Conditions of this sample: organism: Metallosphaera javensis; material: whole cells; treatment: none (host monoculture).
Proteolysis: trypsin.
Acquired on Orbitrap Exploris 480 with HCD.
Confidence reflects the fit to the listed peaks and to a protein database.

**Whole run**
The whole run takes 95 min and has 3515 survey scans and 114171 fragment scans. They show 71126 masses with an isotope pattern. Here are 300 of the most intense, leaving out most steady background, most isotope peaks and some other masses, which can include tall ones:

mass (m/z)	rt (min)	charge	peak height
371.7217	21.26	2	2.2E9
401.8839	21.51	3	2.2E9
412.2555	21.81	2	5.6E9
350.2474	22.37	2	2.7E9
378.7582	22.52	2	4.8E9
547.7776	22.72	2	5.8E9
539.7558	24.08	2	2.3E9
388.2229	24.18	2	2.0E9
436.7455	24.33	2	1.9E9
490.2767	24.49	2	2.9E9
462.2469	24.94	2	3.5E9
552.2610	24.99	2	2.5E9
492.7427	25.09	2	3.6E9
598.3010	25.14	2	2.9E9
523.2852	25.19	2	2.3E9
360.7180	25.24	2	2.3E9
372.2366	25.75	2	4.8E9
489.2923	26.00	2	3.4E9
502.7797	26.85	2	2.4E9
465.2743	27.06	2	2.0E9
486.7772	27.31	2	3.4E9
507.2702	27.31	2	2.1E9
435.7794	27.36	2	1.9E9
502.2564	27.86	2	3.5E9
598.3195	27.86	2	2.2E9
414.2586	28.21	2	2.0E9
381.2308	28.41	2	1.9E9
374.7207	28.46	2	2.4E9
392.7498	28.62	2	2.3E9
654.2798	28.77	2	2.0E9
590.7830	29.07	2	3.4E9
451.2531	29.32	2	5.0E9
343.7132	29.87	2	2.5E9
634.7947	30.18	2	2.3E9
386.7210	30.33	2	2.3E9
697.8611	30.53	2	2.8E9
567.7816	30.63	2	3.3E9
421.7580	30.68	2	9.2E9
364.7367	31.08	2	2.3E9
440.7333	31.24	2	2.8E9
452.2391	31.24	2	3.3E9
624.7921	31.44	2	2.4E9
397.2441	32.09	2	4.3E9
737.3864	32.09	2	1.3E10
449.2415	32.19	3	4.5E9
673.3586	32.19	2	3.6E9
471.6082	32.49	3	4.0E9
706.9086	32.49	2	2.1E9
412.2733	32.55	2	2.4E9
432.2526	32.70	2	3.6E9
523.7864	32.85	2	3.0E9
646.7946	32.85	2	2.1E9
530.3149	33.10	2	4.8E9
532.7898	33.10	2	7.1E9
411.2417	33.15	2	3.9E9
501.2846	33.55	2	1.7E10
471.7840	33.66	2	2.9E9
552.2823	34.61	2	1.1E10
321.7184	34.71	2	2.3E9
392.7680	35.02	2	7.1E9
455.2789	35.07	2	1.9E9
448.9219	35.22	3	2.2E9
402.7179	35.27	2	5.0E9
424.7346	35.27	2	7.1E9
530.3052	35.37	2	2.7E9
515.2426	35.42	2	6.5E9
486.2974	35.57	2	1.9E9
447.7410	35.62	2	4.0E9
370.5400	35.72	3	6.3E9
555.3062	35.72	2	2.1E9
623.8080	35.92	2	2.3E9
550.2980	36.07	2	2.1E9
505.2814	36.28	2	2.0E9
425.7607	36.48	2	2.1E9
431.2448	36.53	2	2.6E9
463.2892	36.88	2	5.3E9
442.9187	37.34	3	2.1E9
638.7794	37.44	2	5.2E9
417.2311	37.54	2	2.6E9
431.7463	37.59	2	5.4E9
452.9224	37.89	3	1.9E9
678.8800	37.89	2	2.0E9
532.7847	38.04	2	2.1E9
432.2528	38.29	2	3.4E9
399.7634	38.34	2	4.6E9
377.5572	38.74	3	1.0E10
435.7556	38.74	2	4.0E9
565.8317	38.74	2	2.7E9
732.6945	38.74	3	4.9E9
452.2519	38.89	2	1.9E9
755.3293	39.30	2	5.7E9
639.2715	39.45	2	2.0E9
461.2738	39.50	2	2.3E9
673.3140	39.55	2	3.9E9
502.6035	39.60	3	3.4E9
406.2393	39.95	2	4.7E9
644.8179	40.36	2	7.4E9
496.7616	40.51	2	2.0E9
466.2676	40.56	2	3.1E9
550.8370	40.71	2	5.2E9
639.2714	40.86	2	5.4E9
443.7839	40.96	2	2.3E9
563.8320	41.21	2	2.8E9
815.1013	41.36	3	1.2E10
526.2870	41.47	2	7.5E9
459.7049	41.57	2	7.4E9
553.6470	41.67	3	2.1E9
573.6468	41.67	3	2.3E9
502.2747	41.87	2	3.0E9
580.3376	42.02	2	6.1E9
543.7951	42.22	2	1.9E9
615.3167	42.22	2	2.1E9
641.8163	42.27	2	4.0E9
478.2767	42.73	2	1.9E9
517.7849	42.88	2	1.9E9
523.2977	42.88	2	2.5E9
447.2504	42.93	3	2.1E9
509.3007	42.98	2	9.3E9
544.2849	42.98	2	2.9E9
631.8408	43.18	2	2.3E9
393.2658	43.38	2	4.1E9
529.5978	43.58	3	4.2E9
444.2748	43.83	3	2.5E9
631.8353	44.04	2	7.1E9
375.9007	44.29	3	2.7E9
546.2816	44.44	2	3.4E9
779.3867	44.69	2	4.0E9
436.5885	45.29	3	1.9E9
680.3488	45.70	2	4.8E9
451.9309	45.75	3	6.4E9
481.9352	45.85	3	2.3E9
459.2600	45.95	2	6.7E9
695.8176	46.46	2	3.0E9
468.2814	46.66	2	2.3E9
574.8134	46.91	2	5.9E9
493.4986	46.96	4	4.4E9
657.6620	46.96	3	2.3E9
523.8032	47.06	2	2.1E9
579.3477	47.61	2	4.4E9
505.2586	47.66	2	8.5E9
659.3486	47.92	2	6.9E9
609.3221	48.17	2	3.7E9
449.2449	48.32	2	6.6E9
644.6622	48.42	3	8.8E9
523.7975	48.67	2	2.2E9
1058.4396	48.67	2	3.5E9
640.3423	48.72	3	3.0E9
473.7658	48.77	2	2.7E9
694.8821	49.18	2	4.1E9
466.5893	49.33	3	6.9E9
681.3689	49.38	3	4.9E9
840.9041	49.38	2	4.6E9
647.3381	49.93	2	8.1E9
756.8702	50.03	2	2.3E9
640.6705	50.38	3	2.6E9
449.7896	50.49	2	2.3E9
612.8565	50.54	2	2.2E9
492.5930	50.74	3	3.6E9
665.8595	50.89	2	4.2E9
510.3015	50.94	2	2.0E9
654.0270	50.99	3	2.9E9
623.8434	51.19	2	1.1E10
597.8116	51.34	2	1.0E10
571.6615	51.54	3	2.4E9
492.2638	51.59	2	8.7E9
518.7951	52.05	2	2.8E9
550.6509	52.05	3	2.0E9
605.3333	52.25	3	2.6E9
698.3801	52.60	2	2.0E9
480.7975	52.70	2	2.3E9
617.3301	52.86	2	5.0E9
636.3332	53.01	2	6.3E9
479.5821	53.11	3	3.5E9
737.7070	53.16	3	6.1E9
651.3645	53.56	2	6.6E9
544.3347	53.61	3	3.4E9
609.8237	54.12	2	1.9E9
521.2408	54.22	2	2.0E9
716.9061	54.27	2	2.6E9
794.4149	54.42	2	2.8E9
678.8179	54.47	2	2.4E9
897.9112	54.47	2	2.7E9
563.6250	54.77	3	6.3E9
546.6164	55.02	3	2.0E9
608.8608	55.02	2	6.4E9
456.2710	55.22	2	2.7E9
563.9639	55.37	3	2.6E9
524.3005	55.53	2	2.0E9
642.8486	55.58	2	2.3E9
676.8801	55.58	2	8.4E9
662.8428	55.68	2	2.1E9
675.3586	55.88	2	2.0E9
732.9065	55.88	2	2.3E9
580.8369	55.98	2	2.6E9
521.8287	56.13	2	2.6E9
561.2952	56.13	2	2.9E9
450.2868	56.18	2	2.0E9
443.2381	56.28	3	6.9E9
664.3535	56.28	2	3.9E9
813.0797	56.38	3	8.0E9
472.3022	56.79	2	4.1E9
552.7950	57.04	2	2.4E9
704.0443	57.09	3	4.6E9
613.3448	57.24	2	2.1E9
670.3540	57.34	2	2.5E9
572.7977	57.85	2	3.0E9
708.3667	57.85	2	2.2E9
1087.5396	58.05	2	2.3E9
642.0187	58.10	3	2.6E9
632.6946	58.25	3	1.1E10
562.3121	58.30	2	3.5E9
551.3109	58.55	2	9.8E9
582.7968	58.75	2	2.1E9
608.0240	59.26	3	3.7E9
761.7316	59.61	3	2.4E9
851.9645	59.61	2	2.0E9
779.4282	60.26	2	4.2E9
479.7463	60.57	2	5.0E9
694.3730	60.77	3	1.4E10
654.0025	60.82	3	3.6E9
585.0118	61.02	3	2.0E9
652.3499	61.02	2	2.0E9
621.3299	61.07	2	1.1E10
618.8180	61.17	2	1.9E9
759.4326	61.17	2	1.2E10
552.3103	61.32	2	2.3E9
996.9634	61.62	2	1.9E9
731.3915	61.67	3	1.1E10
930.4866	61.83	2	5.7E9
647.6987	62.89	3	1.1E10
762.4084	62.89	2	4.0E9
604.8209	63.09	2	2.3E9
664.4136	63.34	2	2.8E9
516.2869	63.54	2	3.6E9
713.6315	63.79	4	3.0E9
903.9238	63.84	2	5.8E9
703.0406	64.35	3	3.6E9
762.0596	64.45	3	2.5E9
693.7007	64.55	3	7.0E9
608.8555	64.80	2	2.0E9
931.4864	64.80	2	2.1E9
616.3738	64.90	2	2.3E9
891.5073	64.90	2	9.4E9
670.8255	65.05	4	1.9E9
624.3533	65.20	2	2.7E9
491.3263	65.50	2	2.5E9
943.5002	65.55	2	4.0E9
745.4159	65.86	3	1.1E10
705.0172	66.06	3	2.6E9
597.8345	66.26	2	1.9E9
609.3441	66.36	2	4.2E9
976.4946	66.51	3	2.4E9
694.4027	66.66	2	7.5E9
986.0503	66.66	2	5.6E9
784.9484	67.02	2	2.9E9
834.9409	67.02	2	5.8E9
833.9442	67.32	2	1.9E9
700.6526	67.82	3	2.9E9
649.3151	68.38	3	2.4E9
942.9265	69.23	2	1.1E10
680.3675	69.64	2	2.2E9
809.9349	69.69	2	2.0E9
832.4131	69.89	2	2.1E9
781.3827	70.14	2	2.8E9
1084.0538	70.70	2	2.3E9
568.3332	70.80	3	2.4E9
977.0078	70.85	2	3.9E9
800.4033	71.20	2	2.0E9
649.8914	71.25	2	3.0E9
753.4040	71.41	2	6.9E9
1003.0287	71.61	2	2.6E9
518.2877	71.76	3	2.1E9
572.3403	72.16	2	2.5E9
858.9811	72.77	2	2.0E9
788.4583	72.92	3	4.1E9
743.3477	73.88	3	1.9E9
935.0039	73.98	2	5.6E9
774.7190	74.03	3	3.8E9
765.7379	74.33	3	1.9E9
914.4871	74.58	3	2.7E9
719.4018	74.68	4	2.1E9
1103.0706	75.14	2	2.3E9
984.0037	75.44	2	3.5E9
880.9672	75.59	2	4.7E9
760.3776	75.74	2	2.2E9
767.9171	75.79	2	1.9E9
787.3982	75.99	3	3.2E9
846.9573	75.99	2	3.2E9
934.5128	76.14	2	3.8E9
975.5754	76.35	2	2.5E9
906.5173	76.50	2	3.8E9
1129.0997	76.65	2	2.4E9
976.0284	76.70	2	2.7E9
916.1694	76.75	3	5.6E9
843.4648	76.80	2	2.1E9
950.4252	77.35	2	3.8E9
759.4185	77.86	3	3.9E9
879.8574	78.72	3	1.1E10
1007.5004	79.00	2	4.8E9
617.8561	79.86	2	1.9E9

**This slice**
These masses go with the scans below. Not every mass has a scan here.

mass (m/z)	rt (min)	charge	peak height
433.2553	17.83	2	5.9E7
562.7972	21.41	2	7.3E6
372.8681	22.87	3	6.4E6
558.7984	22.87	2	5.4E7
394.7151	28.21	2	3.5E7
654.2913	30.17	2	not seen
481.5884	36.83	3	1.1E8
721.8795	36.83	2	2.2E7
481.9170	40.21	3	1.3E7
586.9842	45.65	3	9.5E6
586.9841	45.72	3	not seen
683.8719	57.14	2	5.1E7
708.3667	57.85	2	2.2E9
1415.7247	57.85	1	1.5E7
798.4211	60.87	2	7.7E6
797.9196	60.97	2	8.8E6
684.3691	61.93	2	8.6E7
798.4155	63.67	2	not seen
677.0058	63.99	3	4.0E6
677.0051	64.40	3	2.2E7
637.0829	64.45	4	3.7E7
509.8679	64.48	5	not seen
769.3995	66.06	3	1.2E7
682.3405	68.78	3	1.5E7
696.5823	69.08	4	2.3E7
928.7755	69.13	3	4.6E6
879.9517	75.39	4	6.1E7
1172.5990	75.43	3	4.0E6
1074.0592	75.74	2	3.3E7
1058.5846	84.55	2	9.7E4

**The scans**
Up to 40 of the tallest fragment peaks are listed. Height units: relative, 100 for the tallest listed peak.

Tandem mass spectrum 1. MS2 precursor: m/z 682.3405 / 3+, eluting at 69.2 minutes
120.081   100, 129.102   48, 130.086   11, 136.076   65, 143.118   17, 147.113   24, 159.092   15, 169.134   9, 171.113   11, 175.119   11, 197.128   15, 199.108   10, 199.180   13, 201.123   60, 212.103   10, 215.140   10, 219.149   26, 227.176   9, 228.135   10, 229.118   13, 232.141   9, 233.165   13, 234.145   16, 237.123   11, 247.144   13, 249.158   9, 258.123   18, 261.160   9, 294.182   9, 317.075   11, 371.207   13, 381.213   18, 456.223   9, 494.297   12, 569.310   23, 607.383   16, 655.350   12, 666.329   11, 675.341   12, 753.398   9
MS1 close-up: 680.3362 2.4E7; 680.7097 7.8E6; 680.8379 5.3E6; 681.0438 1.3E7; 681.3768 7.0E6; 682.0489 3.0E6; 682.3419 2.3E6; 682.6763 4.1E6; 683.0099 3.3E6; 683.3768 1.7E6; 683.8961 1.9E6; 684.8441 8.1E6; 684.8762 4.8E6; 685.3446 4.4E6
Interpretation: DLM(ox)EEVKAEDYVILFSK (strong)
Peak annotations:
| m/z | ion |
|---|---|
| 120.081 | imm(F) |
| 129.102 | y1-H2O |
| 130.086 | y1-NH3 |
| 136.076 | imm(Y) |
| 147.113 | y1 |
| 199.180 | internal IL-CO |
| 201.123 | a2 |
| 227.176 | internal IL |
| 229.118 | b2 |
| 233.165 | internal LF-CO |
| 234.145 | y2 |
| 261.160 | internal LF |
| 381.213 | y3 |
| 494.297 | y4 |
| 607.383 | y5 |

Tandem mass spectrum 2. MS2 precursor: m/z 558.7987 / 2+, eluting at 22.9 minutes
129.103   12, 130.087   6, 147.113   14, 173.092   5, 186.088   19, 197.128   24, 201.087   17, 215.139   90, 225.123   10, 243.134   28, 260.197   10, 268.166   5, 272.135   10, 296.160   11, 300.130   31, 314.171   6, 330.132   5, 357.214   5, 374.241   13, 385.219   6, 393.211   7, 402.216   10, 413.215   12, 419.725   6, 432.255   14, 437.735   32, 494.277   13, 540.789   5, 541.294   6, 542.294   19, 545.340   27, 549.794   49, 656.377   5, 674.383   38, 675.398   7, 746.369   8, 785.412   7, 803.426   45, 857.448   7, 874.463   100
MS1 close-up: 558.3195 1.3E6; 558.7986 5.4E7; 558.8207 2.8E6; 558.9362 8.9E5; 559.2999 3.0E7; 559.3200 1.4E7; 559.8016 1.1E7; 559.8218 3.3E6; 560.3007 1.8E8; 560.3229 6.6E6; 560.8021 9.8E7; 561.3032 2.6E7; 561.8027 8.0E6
Interpretation: ELAEEIREK (very strong)
Peak annotations:
| m/z | ion |
|---|---|
| 129.103 | y1-H2O |
| 130.087 | y1-NH3 |
| 147.113 | y1 |
| 173.092 | internal AE-CO |
| 201.087 | internal AE |
| 215.139 | a2 |
| 225.123 | b2-H2O |
| 243.134 | b2 |
| 296.160 | b3-H2O |
| 314.171 | b3 |
| 330.132 | internal AEE |
| 393.211 | y6-H2O++ |
| 402.216 | y6++ |
| 432.255 | y3 |
| 437.735 | y7++ |
| 494.277 | y8++ |
| 545.340 | y4 |
| 549.794 | p-H2O++ |
| 656.377 | y5-H2O |
| 674.383 | y5 |
| 785.412 | y6-H2O |
| 803.426 | y6 |
| 874.463 | y7 |

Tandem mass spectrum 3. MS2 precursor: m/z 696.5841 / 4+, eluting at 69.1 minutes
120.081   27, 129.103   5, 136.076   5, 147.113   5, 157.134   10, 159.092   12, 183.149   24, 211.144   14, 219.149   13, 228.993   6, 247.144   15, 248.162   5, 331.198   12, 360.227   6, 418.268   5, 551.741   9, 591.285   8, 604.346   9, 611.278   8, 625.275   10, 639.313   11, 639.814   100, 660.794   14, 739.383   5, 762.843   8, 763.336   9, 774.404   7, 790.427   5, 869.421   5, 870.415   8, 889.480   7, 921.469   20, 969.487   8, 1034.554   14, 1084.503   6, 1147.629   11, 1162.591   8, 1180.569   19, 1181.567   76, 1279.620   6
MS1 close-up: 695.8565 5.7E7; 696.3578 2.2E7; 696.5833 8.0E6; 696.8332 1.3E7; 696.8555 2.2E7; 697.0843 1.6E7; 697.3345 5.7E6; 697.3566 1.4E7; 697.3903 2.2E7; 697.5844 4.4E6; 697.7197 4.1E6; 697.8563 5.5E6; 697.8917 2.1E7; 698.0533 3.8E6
Interpretation: ALMFSHHDYFAFGPPSSTWWGITK (strong)
Peak annotations:
| m/z | ion |
|---|---|
| 120.081 | imm(F) |
| 129.103 | y1-H2O |
| 136.076 | imm(Y) |
| 147.113 | y1 |
| 157.134 | a2 |
| 159.092 | imm(W) |
| 248.162 | y2 |
| 418.268 | y4 |
| 551.741 | b9++ |
| 604.346 | y5 |
| 625.275 | b10++ |
| 660.794 | b11++ |
| 762.843 | b13++ |
| 790.427 | y6 |
| 1162.591 | y10 |
Another precursor seems to contribute: FVILFSLNESPK [z=2] - b2 247.144, y3 331.198, b3 360.227, y7 774.404, y8 921.469, y9 1034.554

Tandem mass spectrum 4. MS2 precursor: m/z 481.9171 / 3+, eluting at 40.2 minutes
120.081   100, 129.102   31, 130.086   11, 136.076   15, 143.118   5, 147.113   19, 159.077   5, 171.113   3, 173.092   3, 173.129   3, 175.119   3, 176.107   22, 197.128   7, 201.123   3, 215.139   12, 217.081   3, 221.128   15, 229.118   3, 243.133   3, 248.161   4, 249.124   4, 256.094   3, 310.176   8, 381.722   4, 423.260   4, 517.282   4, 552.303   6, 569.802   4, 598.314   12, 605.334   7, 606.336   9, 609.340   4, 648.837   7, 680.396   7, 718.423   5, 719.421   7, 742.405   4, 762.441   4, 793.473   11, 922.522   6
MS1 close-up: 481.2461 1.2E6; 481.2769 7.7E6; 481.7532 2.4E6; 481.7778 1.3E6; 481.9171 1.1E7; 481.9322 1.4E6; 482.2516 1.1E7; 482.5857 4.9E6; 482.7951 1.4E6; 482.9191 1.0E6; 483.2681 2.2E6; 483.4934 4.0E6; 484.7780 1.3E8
Interpretation: FTGSQ(deam)ELKELYK (strong)
Peak annotations:
| m/z | ion |
|---|---|
| 120.081 | imm(F) |
| 129.102 | y1-H2O |
| 130.086 | y1-NH3 |
| 136.076 | imm(Y) |
| 147.113 | y1 |
| 159.077 | internal TG |
| 215.139 | internal EL-CO |
| 217.081 | internal SQ(deam) |
| 221.128 | a2 |
| 243.133 | internal EL |
| 249.124 | b2 |
| 310.176 | y2 |
| 423.260 | y3 |
| 517.282 | y8-H2O++ |
| 552.303 | y4 |
| 569.802 | y9++ |
| 598.314 | y10++ |
| 648.837 | y11++ |
| 680.396 | y5 |
| 793.473 | y6 |
| 922.522 | y7 |

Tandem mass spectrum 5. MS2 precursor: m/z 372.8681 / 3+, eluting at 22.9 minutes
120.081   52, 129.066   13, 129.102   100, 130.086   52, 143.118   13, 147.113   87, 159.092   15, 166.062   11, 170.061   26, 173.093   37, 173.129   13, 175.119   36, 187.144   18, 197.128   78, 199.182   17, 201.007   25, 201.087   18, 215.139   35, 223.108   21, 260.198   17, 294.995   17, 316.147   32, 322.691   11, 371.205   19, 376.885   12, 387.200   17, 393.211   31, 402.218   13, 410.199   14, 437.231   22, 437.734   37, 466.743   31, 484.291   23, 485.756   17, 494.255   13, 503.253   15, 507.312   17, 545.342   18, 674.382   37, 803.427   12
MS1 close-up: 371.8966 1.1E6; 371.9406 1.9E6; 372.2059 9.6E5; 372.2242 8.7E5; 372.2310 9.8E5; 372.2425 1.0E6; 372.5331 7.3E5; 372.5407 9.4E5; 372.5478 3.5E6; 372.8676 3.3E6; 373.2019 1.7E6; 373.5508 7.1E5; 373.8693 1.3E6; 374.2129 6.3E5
Same neutral mass as scan 2, in a different charge state and at about the same time. Shared peaks include that scan's y1, y4, y5, y6, y6++ and y7++.
Interpretation: ELAEEIREK (very strong)
Peak annotations:
| m/z | ion |
|---|---|
| 129.102 | y1-H2O |
| 130.086 | y1-NH3 |
| 147.113 | y1 |
| 215.139 | a2 |
| 393.211 | y6-H2O++ |
| 402.218 | y6++ |
| 437.734 | y7++ |
| 545.342 | y4 |
| 674.382 | y5 |
| 803.427 | y6 |

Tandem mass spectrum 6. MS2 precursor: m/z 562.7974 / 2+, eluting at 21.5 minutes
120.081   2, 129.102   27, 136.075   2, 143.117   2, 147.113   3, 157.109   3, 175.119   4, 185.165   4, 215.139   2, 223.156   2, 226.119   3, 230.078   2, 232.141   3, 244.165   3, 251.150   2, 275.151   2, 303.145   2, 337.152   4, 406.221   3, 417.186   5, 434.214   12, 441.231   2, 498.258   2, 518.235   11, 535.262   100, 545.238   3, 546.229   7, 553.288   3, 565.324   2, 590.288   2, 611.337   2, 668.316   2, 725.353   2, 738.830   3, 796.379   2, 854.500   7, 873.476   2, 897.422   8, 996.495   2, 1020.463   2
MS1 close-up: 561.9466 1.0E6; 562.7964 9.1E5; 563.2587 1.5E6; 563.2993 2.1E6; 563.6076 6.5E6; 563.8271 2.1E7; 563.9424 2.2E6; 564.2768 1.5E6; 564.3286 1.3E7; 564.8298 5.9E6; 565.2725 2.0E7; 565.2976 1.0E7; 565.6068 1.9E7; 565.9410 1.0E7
Interpretation: KVTQFGGTMR (strong)
Peak annotations:
| m/z | ion |
|---|---|
| 120.081 | imm(F) |
| 157.109 | y1-H2O |
| 175.119 | y1 |
| 668.316 | y6 |
| 796.379 | y7 |
| 897.422 | y8 |
| 996.495 | y9 |

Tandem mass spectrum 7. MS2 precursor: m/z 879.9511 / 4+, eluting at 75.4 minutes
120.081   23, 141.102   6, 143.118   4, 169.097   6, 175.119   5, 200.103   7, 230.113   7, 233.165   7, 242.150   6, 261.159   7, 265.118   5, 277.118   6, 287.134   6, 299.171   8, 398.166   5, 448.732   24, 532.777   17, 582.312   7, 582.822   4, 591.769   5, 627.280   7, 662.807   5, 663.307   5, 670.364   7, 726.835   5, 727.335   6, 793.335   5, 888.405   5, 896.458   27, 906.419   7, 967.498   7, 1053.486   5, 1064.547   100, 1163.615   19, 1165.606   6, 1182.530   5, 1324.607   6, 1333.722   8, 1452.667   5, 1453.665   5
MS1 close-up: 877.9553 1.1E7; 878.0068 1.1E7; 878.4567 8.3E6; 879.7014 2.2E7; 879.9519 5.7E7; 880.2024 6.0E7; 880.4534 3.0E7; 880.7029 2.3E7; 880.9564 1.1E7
Interpretation: EYNEKEIFEAAQIFLQTQGIVPAPESSHAIR at M+1 (strong)
Peak annotations:
| m/z | ion |
|---|---|
| 120.081 | imm(F) |
| 141.102 | internal PA-CO |
| 169.097 | internal PA |
| 175.119 | y1 |
| 200.103 | internal AQ |
| 230.113 | internal QT |
| 233.165 | internal IF-CO |
| 242.150 | internal QI |
| 261.159 | internal IF |
| 265.118 | a2 |
| 277.118 | internal FE |
| 287.134 | internal TQG |
| 299.171 | internal QGI |
| 448.732 | y8++ |
| 532.777 | y10++ |
| 582.312 | y11++ |
| 591.769 | b9++ |
| 662.807 | b11++ |
| 663.307 | b11++ isotope |
| 670.364 | y6 |
| 726.835 | b12++ |
| 727.335 | b12++ isotope |
| 793.335 | b6 |
| 888.405 | b7-H2O |
| 896.458 | y8 |
| 906.419 | b7 |
| 967.498 | y9 |
| 1053.486 | b8 |
| 1064.547 | y10 |
| 1163.615 | y11 |
| 1182.530 | b9 |
| 1324.607 | b11 |
| 1333.722 | y13 |
| 1452.667 | b12 |
| 1453.665 | b12 isotope |

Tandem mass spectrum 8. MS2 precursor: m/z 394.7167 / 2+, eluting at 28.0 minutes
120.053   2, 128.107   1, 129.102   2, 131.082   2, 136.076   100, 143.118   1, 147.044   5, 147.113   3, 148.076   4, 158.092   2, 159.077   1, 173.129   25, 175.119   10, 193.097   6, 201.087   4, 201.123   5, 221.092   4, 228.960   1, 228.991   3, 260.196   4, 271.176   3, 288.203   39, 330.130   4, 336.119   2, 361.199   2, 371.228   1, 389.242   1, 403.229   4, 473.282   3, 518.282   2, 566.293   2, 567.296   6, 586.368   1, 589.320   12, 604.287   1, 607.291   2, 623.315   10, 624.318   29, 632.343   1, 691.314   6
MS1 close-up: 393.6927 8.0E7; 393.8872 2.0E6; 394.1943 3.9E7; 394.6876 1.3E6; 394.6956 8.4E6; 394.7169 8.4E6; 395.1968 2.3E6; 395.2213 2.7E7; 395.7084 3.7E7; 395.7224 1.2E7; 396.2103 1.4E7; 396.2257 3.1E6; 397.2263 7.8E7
Interpretation: DSLNALR (moderate)
Peak annotations:
| m/z | ion |
|---|---|
| 158.092 | y1-NH3 |
| 175.119 | y1 |
| 271.176 | y2-NH3 |
| 288.203 | y2 |
| 473.282 | y4 |
| 586.368 | y5 |

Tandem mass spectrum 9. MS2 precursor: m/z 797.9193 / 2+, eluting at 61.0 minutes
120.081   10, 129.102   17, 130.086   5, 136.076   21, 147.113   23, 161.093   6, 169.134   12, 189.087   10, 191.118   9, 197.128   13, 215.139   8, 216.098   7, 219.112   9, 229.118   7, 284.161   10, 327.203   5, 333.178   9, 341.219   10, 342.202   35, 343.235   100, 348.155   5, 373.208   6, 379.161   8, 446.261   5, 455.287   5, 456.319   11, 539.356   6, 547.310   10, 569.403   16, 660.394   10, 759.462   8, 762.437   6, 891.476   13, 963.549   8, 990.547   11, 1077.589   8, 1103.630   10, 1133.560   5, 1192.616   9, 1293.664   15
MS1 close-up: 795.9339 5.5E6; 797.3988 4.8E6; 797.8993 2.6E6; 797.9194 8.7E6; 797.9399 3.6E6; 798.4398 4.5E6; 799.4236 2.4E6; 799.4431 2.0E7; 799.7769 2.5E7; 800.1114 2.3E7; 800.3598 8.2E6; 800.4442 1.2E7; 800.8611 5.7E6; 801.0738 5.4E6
Interpretation: TSITDNGFVLTIGEK (very strong)
Peak annotations:
| m/z | ion |
|---|---|
| 120.081 | imm(F) |
| 129.102 | y1-H2O |
| 130.086 | y1-NH3 |
| 147.113 | y1 |
| 161.093 | a2 |
| 189.087 | b2 |
| 284.161 | b3-H2O |
| 333.178 | y3 |
| 446.261 | y4 |
| 547.310 | y5 |
| 660.394 | y6 |
| 759.462 | y7 |
| 963.549 | y9 |
| 1077.589 | y10 |
| 1192.616 | y11 |
| 1293.664 | y12 |

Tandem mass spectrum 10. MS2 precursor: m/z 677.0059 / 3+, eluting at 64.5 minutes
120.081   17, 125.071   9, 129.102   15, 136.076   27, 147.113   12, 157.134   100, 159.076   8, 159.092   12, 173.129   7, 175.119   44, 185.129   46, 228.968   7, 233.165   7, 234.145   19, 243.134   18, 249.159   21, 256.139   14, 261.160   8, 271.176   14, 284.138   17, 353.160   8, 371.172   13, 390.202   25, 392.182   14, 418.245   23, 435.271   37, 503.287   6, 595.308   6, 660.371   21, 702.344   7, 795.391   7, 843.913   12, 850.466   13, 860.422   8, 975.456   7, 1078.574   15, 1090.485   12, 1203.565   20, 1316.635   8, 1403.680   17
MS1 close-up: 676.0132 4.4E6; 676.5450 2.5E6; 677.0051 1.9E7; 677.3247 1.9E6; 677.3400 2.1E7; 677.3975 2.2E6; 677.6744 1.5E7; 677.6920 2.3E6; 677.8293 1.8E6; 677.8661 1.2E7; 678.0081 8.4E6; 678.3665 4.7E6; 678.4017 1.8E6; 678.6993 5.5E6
Interpretation: AIASPWSILDDHQDFVSK (very strong)
Peak annotations:
| m/z | ion |
|---|---|
| 120.081 | imm(F) |
| 129.102 | y1-H2O |
| 147.113 | y1 |
| 157.134 | a2 |
| 159.076 | internal AS |
| 159.092 | imm(W) |
| 185.129 | b2 |
| 234.145 | y2 |
| 284.138 | internal PW |
| 353.160 | internal SPW-H2O |
| 371.172 | internal SPW |
| 595.308 | y5 |
| 702.344 | y12++ |
| 795.391 | y13++ |
| 843.913 | y14++ |
| 860.422 | y7 |
| 975.456 | y8 |
| 1090.485 | y9 |
| 1203.565 | y10 |
| 1316.635 | y11 |
| 1403.680 | y12 |

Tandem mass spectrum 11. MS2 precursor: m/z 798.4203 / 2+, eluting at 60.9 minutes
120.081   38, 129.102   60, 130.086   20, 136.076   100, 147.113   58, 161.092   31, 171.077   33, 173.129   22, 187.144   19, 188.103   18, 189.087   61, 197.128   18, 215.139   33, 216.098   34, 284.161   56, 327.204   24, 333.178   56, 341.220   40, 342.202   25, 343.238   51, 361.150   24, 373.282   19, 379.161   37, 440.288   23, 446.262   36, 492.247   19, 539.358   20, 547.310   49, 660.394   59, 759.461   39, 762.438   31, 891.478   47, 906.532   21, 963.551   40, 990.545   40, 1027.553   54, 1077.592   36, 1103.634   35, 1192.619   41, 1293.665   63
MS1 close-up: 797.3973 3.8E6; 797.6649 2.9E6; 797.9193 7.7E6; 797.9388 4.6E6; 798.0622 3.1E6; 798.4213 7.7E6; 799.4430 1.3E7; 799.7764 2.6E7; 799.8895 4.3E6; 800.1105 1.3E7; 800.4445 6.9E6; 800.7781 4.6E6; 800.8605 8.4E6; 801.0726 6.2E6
Interpretation: TSITDNGFVLTIGEK at M+1 (very strong)
Peak annotations:
| m/z | ion |
|---|---|
| 120.081 | imm(F) |
| 129.102 | y1-H2O |
| 130.086 | y1-NH3 |
| 147.113 | y1 |
| 161.092 | a2 |
| 171.077 | b2-H2O |
| 187.144 | internal IT-CO |
| 189.087 | b2 |
| 197.128 | internal IT-H2O |
| 215.139 | internal IT |
| 284.161 | b3-H2O |
| 333.178 | y3 |
| 446.262 | y4 |
| 547.310 | y5 |
| 660.394 | y6 |
| 759.461 | y7 |
| 906.532 | y8 |
| 963.551 | y9 |
| 1077.592 | y10 |
| 1192.619 | y11 |
| 1293.665 | y12 |

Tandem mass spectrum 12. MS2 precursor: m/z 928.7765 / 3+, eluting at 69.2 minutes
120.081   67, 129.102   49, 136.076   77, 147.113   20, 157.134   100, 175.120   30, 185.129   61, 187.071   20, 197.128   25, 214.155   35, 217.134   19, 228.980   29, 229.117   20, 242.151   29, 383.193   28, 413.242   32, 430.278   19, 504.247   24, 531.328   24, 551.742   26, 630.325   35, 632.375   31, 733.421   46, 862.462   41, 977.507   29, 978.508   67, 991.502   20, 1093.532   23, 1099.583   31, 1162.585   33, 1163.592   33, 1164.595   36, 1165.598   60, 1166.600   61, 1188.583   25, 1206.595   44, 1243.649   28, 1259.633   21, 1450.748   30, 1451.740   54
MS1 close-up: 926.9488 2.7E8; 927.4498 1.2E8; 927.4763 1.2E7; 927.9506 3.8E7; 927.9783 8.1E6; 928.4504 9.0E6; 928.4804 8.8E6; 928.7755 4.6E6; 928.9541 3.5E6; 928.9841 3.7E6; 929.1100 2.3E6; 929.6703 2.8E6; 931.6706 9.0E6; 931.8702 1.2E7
Interpretation: ALMFSHHDYFAFGPPSSTWWGITK at M+1 (strong)
Peak annotations:
| m/z | ion |
|---|---|
| 120.081 | imm(F) |
| 129.102 | y1-H2O |
| 136.076 | imm(Y) |
| 147.113 | y1 |
| 157.134 | a2 |
| 185.129 | b2 |
| 551.742 | b9++ |
| 630.325 | y11++ |
| 978.508 | y8 |
| 1162.585 | y10 |
| 1163.592 | y10 isotope |
| 1164.595 | y10 2nd isotope |
| 1259.633 | y11 |

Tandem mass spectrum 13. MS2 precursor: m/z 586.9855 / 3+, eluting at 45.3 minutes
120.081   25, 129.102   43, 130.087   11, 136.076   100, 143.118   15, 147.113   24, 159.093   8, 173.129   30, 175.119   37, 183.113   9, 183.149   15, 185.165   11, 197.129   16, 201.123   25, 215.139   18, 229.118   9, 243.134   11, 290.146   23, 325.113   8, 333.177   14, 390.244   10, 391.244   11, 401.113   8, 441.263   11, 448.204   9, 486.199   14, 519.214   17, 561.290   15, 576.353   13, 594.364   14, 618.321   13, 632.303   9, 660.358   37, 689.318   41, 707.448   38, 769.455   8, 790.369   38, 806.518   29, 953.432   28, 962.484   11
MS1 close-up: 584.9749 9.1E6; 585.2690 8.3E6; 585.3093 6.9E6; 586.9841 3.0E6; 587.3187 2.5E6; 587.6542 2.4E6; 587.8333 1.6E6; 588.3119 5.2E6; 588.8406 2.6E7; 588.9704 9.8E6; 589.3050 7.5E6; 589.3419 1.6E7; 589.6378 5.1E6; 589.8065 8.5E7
Interpretation: KGLPPTLVYTGLNDDR (very strong)
Peak annotations:
| m/z | ion |
|---|---|
| 136.076 | imm(Y) |
| 175.119 | y1 |
| 197.129 | internal TL-H2O |
| 215.139 | internal TL |
| 290.146 | y2 |
| 519.214 | y4 |
| 576.353 | b6-H2O |
| 594.364 | b6 |
| 632.303 | y5 |
| 689.318 | y6 |
| 707.448 | b7 |
| 790.369 | y7 |
| 806.518 | b8 |
| 953.432 | y8 |

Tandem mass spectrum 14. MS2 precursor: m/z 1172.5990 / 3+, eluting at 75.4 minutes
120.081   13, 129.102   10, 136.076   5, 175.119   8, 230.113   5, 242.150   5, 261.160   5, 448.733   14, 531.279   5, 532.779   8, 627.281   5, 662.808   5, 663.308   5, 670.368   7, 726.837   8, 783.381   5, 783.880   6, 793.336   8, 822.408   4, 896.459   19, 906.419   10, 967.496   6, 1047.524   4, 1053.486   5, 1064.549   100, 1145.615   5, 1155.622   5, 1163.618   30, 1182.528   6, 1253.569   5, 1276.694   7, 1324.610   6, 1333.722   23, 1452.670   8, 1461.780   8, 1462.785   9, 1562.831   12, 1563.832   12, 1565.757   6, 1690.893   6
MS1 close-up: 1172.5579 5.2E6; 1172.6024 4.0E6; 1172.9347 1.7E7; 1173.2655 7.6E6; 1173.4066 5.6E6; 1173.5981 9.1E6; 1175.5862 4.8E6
Interpretation: EYNEKEIFEAAQIFLQTQGIVPAPESSHAIR (very strong)
Peak annotations:
| m/z | ion |
|---|---|
| 120.081 | imm(F) |
| 136.076 | imm(Y) |
| 175.119 | y1 |
| 230.113 | internal QT |
| 242.150 | internal QI |
| 261.160 | internal IF |
| 448.733 | y8++ |
| 532.779 | y10++ |
| 662.808 | b11++ |
| 663.308 | b11++ isotope |
| 670.368 | y6 |
| 726.837 | b12++ |
| 783.381 | b13++ |
| 783.880 | b13++ isotope |
| 793.336 | b6 |
| 896.459 | y8 |
| 906.419 | b7 |
| 967.496 | y9 |
| 1047.524 | y10-NH3 |
| 1053.486 | b8 |
| 1064.549 | y10 |
| 1145.615 | y11-H2O |
| 1163.618 | y11 |
| 1182.528 | b9 |
| 1253.569 | b10 |
| 1276.694 | y12 |
| 1324.610 | b11 |
| 1333.722 | y13 |
| 1452.670 | b12 |
| 1461.780 | y14 |
| 1462.785 | y14 isotope |
| 1562.831 | y15 |
| 1563.832 | y15 isotope |
| 1565.757 | b13 |
| 1690.893 | y16 |

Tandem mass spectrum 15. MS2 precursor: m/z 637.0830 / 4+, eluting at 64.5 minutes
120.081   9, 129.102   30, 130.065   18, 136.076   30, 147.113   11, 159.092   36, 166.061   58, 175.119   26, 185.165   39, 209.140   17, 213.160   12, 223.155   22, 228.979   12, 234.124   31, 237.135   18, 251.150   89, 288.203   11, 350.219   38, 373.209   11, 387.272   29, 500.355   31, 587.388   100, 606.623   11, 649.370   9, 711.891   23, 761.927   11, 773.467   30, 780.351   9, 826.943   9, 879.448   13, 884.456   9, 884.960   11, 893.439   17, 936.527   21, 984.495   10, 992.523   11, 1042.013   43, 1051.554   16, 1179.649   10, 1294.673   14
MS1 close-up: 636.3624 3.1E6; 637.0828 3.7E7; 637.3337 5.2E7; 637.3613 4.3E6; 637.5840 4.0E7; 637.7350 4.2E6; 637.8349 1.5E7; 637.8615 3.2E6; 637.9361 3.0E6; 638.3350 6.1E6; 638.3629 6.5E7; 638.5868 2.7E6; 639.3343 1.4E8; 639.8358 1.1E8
Interpretation: none found

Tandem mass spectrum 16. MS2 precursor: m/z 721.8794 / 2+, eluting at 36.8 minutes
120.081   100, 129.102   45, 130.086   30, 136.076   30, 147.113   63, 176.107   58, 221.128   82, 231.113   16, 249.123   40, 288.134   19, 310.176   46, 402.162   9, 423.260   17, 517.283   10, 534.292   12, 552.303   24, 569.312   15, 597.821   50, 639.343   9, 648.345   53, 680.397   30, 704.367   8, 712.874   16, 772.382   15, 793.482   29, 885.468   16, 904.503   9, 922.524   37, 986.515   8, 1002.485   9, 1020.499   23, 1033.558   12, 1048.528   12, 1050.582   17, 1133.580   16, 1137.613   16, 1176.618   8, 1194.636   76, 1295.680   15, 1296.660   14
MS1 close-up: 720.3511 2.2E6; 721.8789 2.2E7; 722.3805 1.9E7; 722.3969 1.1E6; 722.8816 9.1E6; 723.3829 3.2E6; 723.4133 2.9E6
Relative to scan 4, the neutral mass is about 0.99 Da lighter. Recurring here: that scan's b2, y1, y2, y3, y4, y5, y6 and y7. Shifted by that mass, divided by the ion's charge: scan 4's y9++ to 569.312, y10++ to 597.821, y11++ to 648.345.
Interpretation: FTGSQELKELYK (very strong)
Peak annotations:
| m/z | ion |
|---|---|
| 120.081 | imm(F) |
| 129.102 | y1-H2O |
| 130.086 | y1-NH3 |
| 136.076 | imm(Y) |
| 147.113 | y1 |
| 221.128 | a2 |
| 231.113 | b2-H2O |
| 249.123 | b2 |
| 288.134 | b3-H2O |
| 310.176 | y2 |
| 402.162 | internal GSQE |
| 423.260 | y3 |
| 517.283 | y8-NH3++ |
| 534.292 | y4-H2O |
| 552.303 | y4 |
| 569.312 | y9++ |
| 597.821 | y10++ |
| 639.343 | y11-H2O++ |
| 648.345 | y11++ |
| 680.397 | y5 |
| 712.874 | p-H2O++ |
| 793.482 | y6 |
| 922.524 | y7 |
| 1002.485 | b9-H2O |
| 1020.499 | b9 |
| 1033.558 | y8-NH3 |
| 1050.582 | y8 |
| 1133.580 | b10 |
| 1137.613 | y9 |
| 1176.618 | y10-H2O |
| 1194.636 | y10 |
| 1295.680 | y11 |

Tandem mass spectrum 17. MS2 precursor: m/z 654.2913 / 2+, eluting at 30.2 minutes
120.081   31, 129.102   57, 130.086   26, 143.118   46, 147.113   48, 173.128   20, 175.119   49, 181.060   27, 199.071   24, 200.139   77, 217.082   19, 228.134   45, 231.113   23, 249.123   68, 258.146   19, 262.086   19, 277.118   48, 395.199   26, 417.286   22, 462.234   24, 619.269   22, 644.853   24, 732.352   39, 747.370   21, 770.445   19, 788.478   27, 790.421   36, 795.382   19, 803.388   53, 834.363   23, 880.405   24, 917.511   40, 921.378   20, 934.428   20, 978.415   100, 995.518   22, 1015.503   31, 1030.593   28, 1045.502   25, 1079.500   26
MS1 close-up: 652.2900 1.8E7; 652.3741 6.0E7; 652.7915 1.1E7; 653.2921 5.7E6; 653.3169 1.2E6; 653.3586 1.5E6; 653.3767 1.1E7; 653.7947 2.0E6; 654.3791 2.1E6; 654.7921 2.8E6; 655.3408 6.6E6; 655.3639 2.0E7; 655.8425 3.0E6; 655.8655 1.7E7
Interpretation: ESIGSDEQWEK (very strong)
Peak annotations:
| m/z | ion |
|---|---|
| 129.102 | y1-H2O |
| 130.086 | y1-NH3 |
| 147.113 | y1 |
| 199.071 | b2-H2O |
| 217.082 | b2 |
| 258.146 | y2-H2O |
| 462.234 | y3 |
| 834.363 | y6 |
| 978.415 | y8 |

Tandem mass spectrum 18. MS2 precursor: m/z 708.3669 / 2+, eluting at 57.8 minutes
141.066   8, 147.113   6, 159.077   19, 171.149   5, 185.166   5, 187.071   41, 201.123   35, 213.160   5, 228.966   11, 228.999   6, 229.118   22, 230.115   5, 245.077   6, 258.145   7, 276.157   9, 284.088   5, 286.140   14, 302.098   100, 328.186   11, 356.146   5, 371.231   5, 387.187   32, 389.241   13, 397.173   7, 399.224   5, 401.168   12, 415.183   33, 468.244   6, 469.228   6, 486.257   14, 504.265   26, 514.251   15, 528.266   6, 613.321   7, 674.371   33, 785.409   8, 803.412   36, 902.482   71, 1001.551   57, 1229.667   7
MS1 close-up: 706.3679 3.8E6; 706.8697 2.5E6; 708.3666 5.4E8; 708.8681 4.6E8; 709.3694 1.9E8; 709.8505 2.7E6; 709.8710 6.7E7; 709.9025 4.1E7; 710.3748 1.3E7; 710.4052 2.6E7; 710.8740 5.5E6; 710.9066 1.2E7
Interpretation: GEDIVVEGIDLEK (very strong)
Peak annotations:
| m/z | ion |
|---|---|
| 147.113 | y1 |
| 159.077 | a2 |
| 185.166 | internal IV-CO |
| 187.071 | b2 |
| 201.123 | internal DI-CO |
| 213.160 | internal IV |
| 229.118 | internal DI |
| 245.077 | internal ED |
| 258.145 | y2-H2O |
| 276.157 | y2 |
| 284.088 | b3-H2O |
| 286.140 | internal VEG |
| 302.098 | b3 |
| 328.186 | internal DIV |
| 371.231 | y3-H2O |
| 387.187 | a4 |
| 389.241 | y3 |
| 397.173 | b4-H2O |
| 399.224 | internal VEGI |
| 415.183 | b4 |
| 486.257 | y4-H2O |
| 504.265 | y4 |
| 514.251 | b5 |
| 613.321 | b6 |
| 674.371 | y6 |
| 785.409 | y7-H2O |
| 803.412 | y7 |
| 902.482 | y8 |
| 1001.551 | y9 |
| 1229.667 | y11 |

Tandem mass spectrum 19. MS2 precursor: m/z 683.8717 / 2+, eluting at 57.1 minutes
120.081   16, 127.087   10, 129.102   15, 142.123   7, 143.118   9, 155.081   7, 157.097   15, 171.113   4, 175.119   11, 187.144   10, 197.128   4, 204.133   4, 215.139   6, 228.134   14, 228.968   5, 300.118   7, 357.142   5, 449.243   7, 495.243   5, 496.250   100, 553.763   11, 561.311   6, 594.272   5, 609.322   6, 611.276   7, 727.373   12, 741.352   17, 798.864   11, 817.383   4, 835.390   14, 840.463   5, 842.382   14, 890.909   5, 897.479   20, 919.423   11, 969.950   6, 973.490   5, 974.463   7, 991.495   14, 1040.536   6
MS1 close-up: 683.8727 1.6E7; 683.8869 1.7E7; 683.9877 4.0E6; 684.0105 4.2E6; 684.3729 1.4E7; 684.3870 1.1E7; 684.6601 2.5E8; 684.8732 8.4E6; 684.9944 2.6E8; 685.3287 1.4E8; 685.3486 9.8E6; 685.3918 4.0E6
Interpretation: GVAVNGFILYEGK (strong)
Peak annotations:
| m/z | ion |
|---|---|
| 120.081 | imm(F) |
| 129.102 | a2 |
| 157.097 | b2 |
| 204.133 | y2 |
| 228.134 | b3 |
| 609.322 | y5 |
| 1040.536 | y9 |

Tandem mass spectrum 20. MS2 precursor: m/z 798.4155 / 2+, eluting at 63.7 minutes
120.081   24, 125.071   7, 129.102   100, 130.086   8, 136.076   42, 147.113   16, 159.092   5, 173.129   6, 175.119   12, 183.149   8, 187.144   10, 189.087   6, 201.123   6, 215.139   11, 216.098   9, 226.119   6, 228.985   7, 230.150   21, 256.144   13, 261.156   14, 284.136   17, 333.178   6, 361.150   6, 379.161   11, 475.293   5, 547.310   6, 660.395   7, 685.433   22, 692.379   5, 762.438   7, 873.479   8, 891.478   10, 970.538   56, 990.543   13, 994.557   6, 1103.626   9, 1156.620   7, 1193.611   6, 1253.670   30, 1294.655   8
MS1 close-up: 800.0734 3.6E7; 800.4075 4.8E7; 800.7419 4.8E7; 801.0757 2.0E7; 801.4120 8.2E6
Relative to scan 9, the neutral mass is about 0.99 Da heavier. Shared peaks include that scan's b2, y1, y3, y5 and y6. Shifted by that mass: that scan's y11 to 1193.611, y12 to 1294.655.
Interpretation: TSITDN(deam)GFVLTIGEK (moderate)
Peak annotations:
| m/z | ion |
|---|---|
| 120.081 | imm(F) |
| 129.102 | y1-H2O |
| 130.086 | y1-NH3 |
| 147.113 | y1 |
| 189.087 | b2 |
| 333.178 | y3 |
| 547.310 | y5 |
| 660.395 | y6 |
| 1193.611 | y11 |
| 1294.655 | y12 |

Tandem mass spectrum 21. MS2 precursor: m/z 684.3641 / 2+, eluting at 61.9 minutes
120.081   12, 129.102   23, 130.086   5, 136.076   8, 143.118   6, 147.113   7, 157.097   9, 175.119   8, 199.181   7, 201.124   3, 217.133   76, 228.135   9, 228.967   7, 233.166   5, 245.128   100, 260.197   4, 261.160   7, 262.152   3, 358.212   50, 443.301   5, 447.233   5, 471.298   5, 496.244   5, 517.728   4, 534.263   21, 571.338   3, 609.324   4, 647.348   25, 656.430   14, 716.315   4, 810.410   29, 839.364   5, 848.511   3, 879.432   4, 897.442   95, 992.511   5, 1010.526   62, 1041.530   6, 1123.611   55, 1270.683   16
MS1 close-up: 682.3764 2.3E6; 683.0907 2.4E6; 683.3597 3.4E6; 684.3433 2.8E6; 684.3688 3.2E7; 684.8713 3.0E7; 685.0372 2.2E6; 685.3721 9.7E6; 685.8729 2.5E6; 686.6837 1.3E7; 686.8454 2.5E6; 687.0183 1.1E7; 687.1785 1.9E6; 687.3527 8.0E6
Compared with scan 19, this peptide measures about 0.98 Da heavier. Shared peaks include that scan's b2, b3 and y5. Moved by the same mass: scan 19's y9 to 1041.530.
Interpretation: GVAVN(deam)GFILYEGK (moderate)
Peak annotations:
| m/z | ion |
|---|---|
| 120.081 | imm(F) |
| 129.102 | a2 |
| 130.086 | y1-NH3 |
| 136.076 | imm(Y) |
| 147.113 | y1 |
| 157.097 | b2 |
| 228.135 | b3 |
| 496.244 | y4 |
| 609.324 | y5 |
| 1041.530 | y9 |

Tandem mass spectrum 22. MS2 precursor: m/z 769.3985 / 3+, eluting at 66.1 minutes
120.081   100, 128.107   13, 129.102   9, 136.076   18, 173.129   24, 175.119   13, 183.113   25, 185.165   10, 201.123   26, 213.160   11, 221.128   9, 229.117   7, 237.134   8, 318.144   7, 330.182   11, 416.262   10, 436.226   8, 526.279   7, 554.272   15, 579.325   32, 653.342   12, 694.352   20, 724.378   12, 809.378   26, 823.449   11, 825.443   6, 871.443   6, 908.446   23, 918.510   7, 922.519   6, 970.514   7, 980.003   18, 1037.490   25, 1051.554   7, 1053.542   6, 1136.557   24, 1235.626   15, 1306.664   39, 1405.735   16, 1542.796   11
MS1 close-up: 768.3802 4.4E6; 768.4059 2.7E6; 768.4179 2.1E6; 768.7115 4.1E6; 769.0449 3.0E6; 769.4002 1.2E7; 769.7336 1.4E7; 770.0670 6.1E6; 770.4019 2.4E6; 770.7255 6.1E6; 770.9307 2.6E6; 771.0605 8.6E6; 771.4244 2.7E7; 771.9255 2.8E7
Interpretation: VTFPYGVHVAVVEVDDYGIAR (very strong)
Peak annotations:
| m/z | ion |
|---|---|
| 120.081 | imm(F) |
| 136.076 | imm(Y) |
| 173.129 | a2 |
| 175.119 | y1 |
| 183.113 | b2-H2O |
| 201.123 | b2 |
| 229.117 | internal VE |
| 237.134 | internal VH |
| 318.144 | internal PYG |
| 330.182 | b3-H2O |
| 416.262 | y4 |
| 554.272 | internal PYGVH |
| 579.325 | y5 |
| 653.342 | internal PYGVHV |
| 694.352 | y6 |
| 809.378 | y7 |
| 908.446 | y8 |
| 980.003 | y18++ |
| 1037.490 | y9 |
| 1053.542 | y19++ |
| 1136.557 | y10 |
| 1235.626 | y11 |
| 1306.664 | y12 |
| 1405.735 | y13 |
| 1542.796 | y14 |

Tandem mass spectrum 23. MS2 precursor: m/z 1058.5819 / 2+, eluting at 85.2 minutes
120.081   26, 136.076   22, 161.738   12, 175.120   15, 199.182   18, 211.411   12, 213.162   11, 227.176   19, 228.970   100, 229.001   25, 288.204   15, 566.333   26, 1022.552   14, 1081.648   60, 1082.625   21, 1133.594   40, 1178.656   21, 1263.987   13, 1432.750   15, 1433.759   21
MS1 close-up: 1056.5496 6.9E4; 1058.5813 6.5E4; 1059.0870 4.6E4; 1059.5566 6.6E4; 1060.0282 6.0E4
Interpretation: no reliable match

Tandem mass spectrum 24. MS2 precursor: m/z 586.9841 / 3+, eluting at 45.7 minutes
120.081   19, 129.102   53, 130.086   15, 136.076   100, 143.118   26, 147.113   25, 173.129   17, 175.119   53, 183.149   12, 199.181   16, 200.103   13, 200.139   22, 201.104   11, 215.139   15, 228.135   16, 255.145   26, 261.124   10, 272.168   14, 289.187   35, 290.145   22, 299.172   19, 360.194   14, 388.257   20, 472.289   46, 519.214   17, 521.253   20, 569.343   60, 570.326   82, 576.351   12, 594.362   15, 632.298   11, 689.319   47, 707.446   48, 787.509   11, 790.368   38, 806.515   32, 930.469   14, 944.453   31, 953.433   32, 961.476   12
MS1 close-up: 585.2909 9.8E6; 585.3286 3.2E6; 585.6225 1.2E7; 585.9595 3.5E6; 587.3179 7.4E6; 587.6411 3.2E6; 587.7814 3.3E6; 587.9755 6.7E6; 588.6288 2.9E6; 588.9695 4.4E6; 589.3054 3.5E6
Same precursor as scan 13 and at about the same time. The peaks in common include that scan's b8, y1, y2, y4, y5, y6, y7 and y8.
Interpretation: KGLPPTLVYTGLNDDR (very strong)
Peak annotations:
| m/z | ion |
|---|---|
| 136.076 | imm(Y) |
| 175.119 | y1 |
| 290.145 | y2 |
| 519.214 | y4 |
| 576.351 | b6-H2O |
| 594.362 | b6 |
| 632.298 | y5 |
| 689.319 | y6 |
| 707.446 | b7 |
| 790.368 | y7 |
| 806.515 | b8 |
| 953.433 | y8 |

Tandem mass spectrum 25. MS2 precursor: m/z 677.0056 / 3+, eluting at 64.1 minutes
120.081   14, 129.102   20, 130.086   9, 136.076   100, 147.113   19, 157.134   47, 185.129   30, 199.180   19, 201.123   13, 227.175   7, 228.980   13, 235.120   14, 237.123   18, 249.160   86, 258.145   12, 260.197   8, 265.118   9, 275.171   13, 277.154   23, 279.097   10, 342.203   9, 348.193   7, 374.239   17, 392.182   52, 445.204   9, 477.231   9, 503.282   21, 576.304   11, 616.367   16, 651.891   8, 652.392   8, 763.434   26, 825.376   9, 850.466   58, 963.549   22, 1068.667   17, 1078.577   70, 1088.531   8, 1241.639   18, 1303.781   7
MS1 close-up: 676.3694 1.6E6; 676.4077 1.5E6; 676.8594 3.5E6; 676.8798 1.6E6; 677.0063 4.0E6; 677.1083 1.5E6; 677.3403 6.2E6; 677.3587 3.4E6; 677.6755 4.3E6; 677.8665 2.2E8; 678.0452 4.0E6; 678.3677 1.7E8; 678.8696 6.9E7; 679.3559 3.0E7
Interpretation: AIASPWSILDDHQDFVSK (weak)
Peak annotations:
| m/z | ion |
|---|---|
| 120.081 | imm(F) |
| 129.102 | y1-H2O |
| 130.086 | y1-NH3 |
| 147.113 | y1 |
| 157.134 | a2 |
| 185.129 | b2 |

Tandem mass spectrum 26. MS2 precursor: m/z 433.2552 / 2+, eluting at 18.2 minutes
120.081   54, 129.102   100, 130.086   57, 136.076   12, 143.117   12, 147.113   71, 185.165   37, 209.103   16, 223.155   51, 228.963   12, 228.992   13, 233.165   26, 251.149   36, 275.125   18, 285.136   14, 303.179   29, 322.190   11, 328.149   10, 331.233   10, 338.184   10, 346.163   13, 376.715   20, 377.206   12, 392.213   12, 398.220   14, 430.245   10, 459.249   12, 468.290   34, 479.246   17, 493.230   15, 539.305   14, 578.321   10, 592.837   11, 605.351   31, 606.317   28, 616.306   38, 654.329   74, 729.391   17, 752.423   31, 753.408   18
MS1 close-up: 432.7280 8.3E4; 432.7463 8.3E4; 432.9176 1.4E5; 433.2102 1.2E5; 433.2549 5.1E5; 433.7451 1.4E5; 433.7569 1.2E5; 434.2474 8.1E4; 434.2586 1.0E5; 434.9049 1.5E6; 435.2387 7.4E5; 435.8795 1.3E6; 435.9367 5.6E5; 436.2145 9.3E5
Interpretation: unknown

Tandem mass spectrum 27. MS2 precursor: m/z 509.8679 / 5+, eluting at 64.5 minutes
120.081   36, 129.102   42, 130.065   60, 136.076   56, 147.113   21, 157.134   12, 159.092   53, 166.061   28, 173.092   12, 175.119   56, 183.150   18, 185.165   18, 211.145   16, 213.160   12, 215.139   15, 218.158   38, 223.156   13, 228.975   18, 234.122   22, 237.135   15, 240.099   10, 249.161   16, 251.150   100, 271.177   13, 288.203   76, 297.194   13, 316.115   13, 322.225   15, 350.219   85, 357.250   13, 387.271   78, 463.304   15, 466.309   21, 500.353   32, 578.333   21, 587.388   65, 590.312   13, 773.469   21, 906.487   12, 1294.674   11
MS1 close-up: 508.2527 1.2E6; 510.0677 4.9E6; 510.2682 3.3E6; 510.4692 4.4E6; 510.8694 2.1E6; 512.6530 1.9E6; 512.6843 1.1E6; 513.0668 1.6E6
Interpretation: unassigned

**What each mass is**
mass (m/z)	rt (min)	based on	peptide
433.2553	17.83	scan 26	not assigned
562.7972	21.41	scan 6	KVTQFGGTMR
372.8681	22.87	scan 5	ELAEEIREK
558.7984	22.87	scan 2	ELAEEIREK
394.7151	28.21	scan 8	DSLNALR (uncertain)
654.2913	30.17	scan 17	ESIGSDEQWEK
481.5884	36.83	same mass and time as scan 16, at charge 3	FTGSQELKELYK
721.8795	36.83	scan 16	FTGSQELKELYK
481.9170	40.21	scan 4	FTGSQ(deam)ELKELYK
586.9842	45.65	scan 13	KGLPPTLVYTGLNDDR
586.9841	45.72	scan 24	KGLPPTLVYTGLNDDR
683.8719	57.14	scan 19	GVAVNGFILYEGK
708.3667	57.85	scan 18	GEDIVVEGIDLEK
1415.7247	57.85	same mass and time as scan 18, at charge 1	GEDIVVEGIDLEK
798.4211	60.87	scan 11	TSITDNGFVLTIGEK at M+1
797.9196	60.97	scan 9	TSITDNGFVLTIGEK
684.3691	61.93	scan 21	GVAVN(deam)GFILYEGK (uncertain)
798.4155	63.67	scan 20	TSITDN(deam)GFVLTIGEK (uncertain)
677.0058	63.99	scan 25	AIASPWSILDDHQDFVSK (uncertain)
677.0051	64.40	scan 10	AIASPWSILDDHQDFVSK
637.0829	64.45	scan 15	not assigned
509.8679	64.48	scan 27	not assigned
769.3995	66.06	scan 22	VTFPYGVHVAVVEVDDYGIAR
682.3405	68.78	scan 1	DLM(ox)EEVKAEDYVILFSK
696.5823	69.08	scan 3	ALMFSHHDYFAFGPPSSTWWGITK
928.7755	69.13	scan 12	ALMFSHHDYFAFGPPSSTWWGITK at M+1
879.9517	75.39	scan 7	EYNEKEIFEAAQIFLQTQGIVPAPESSHAIR at M+1
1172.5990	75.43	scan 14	EYNEKEIFEAAQIFLQTQGIVPAPESSHAIR
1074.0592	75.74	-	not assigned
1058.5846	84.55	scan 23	not assigned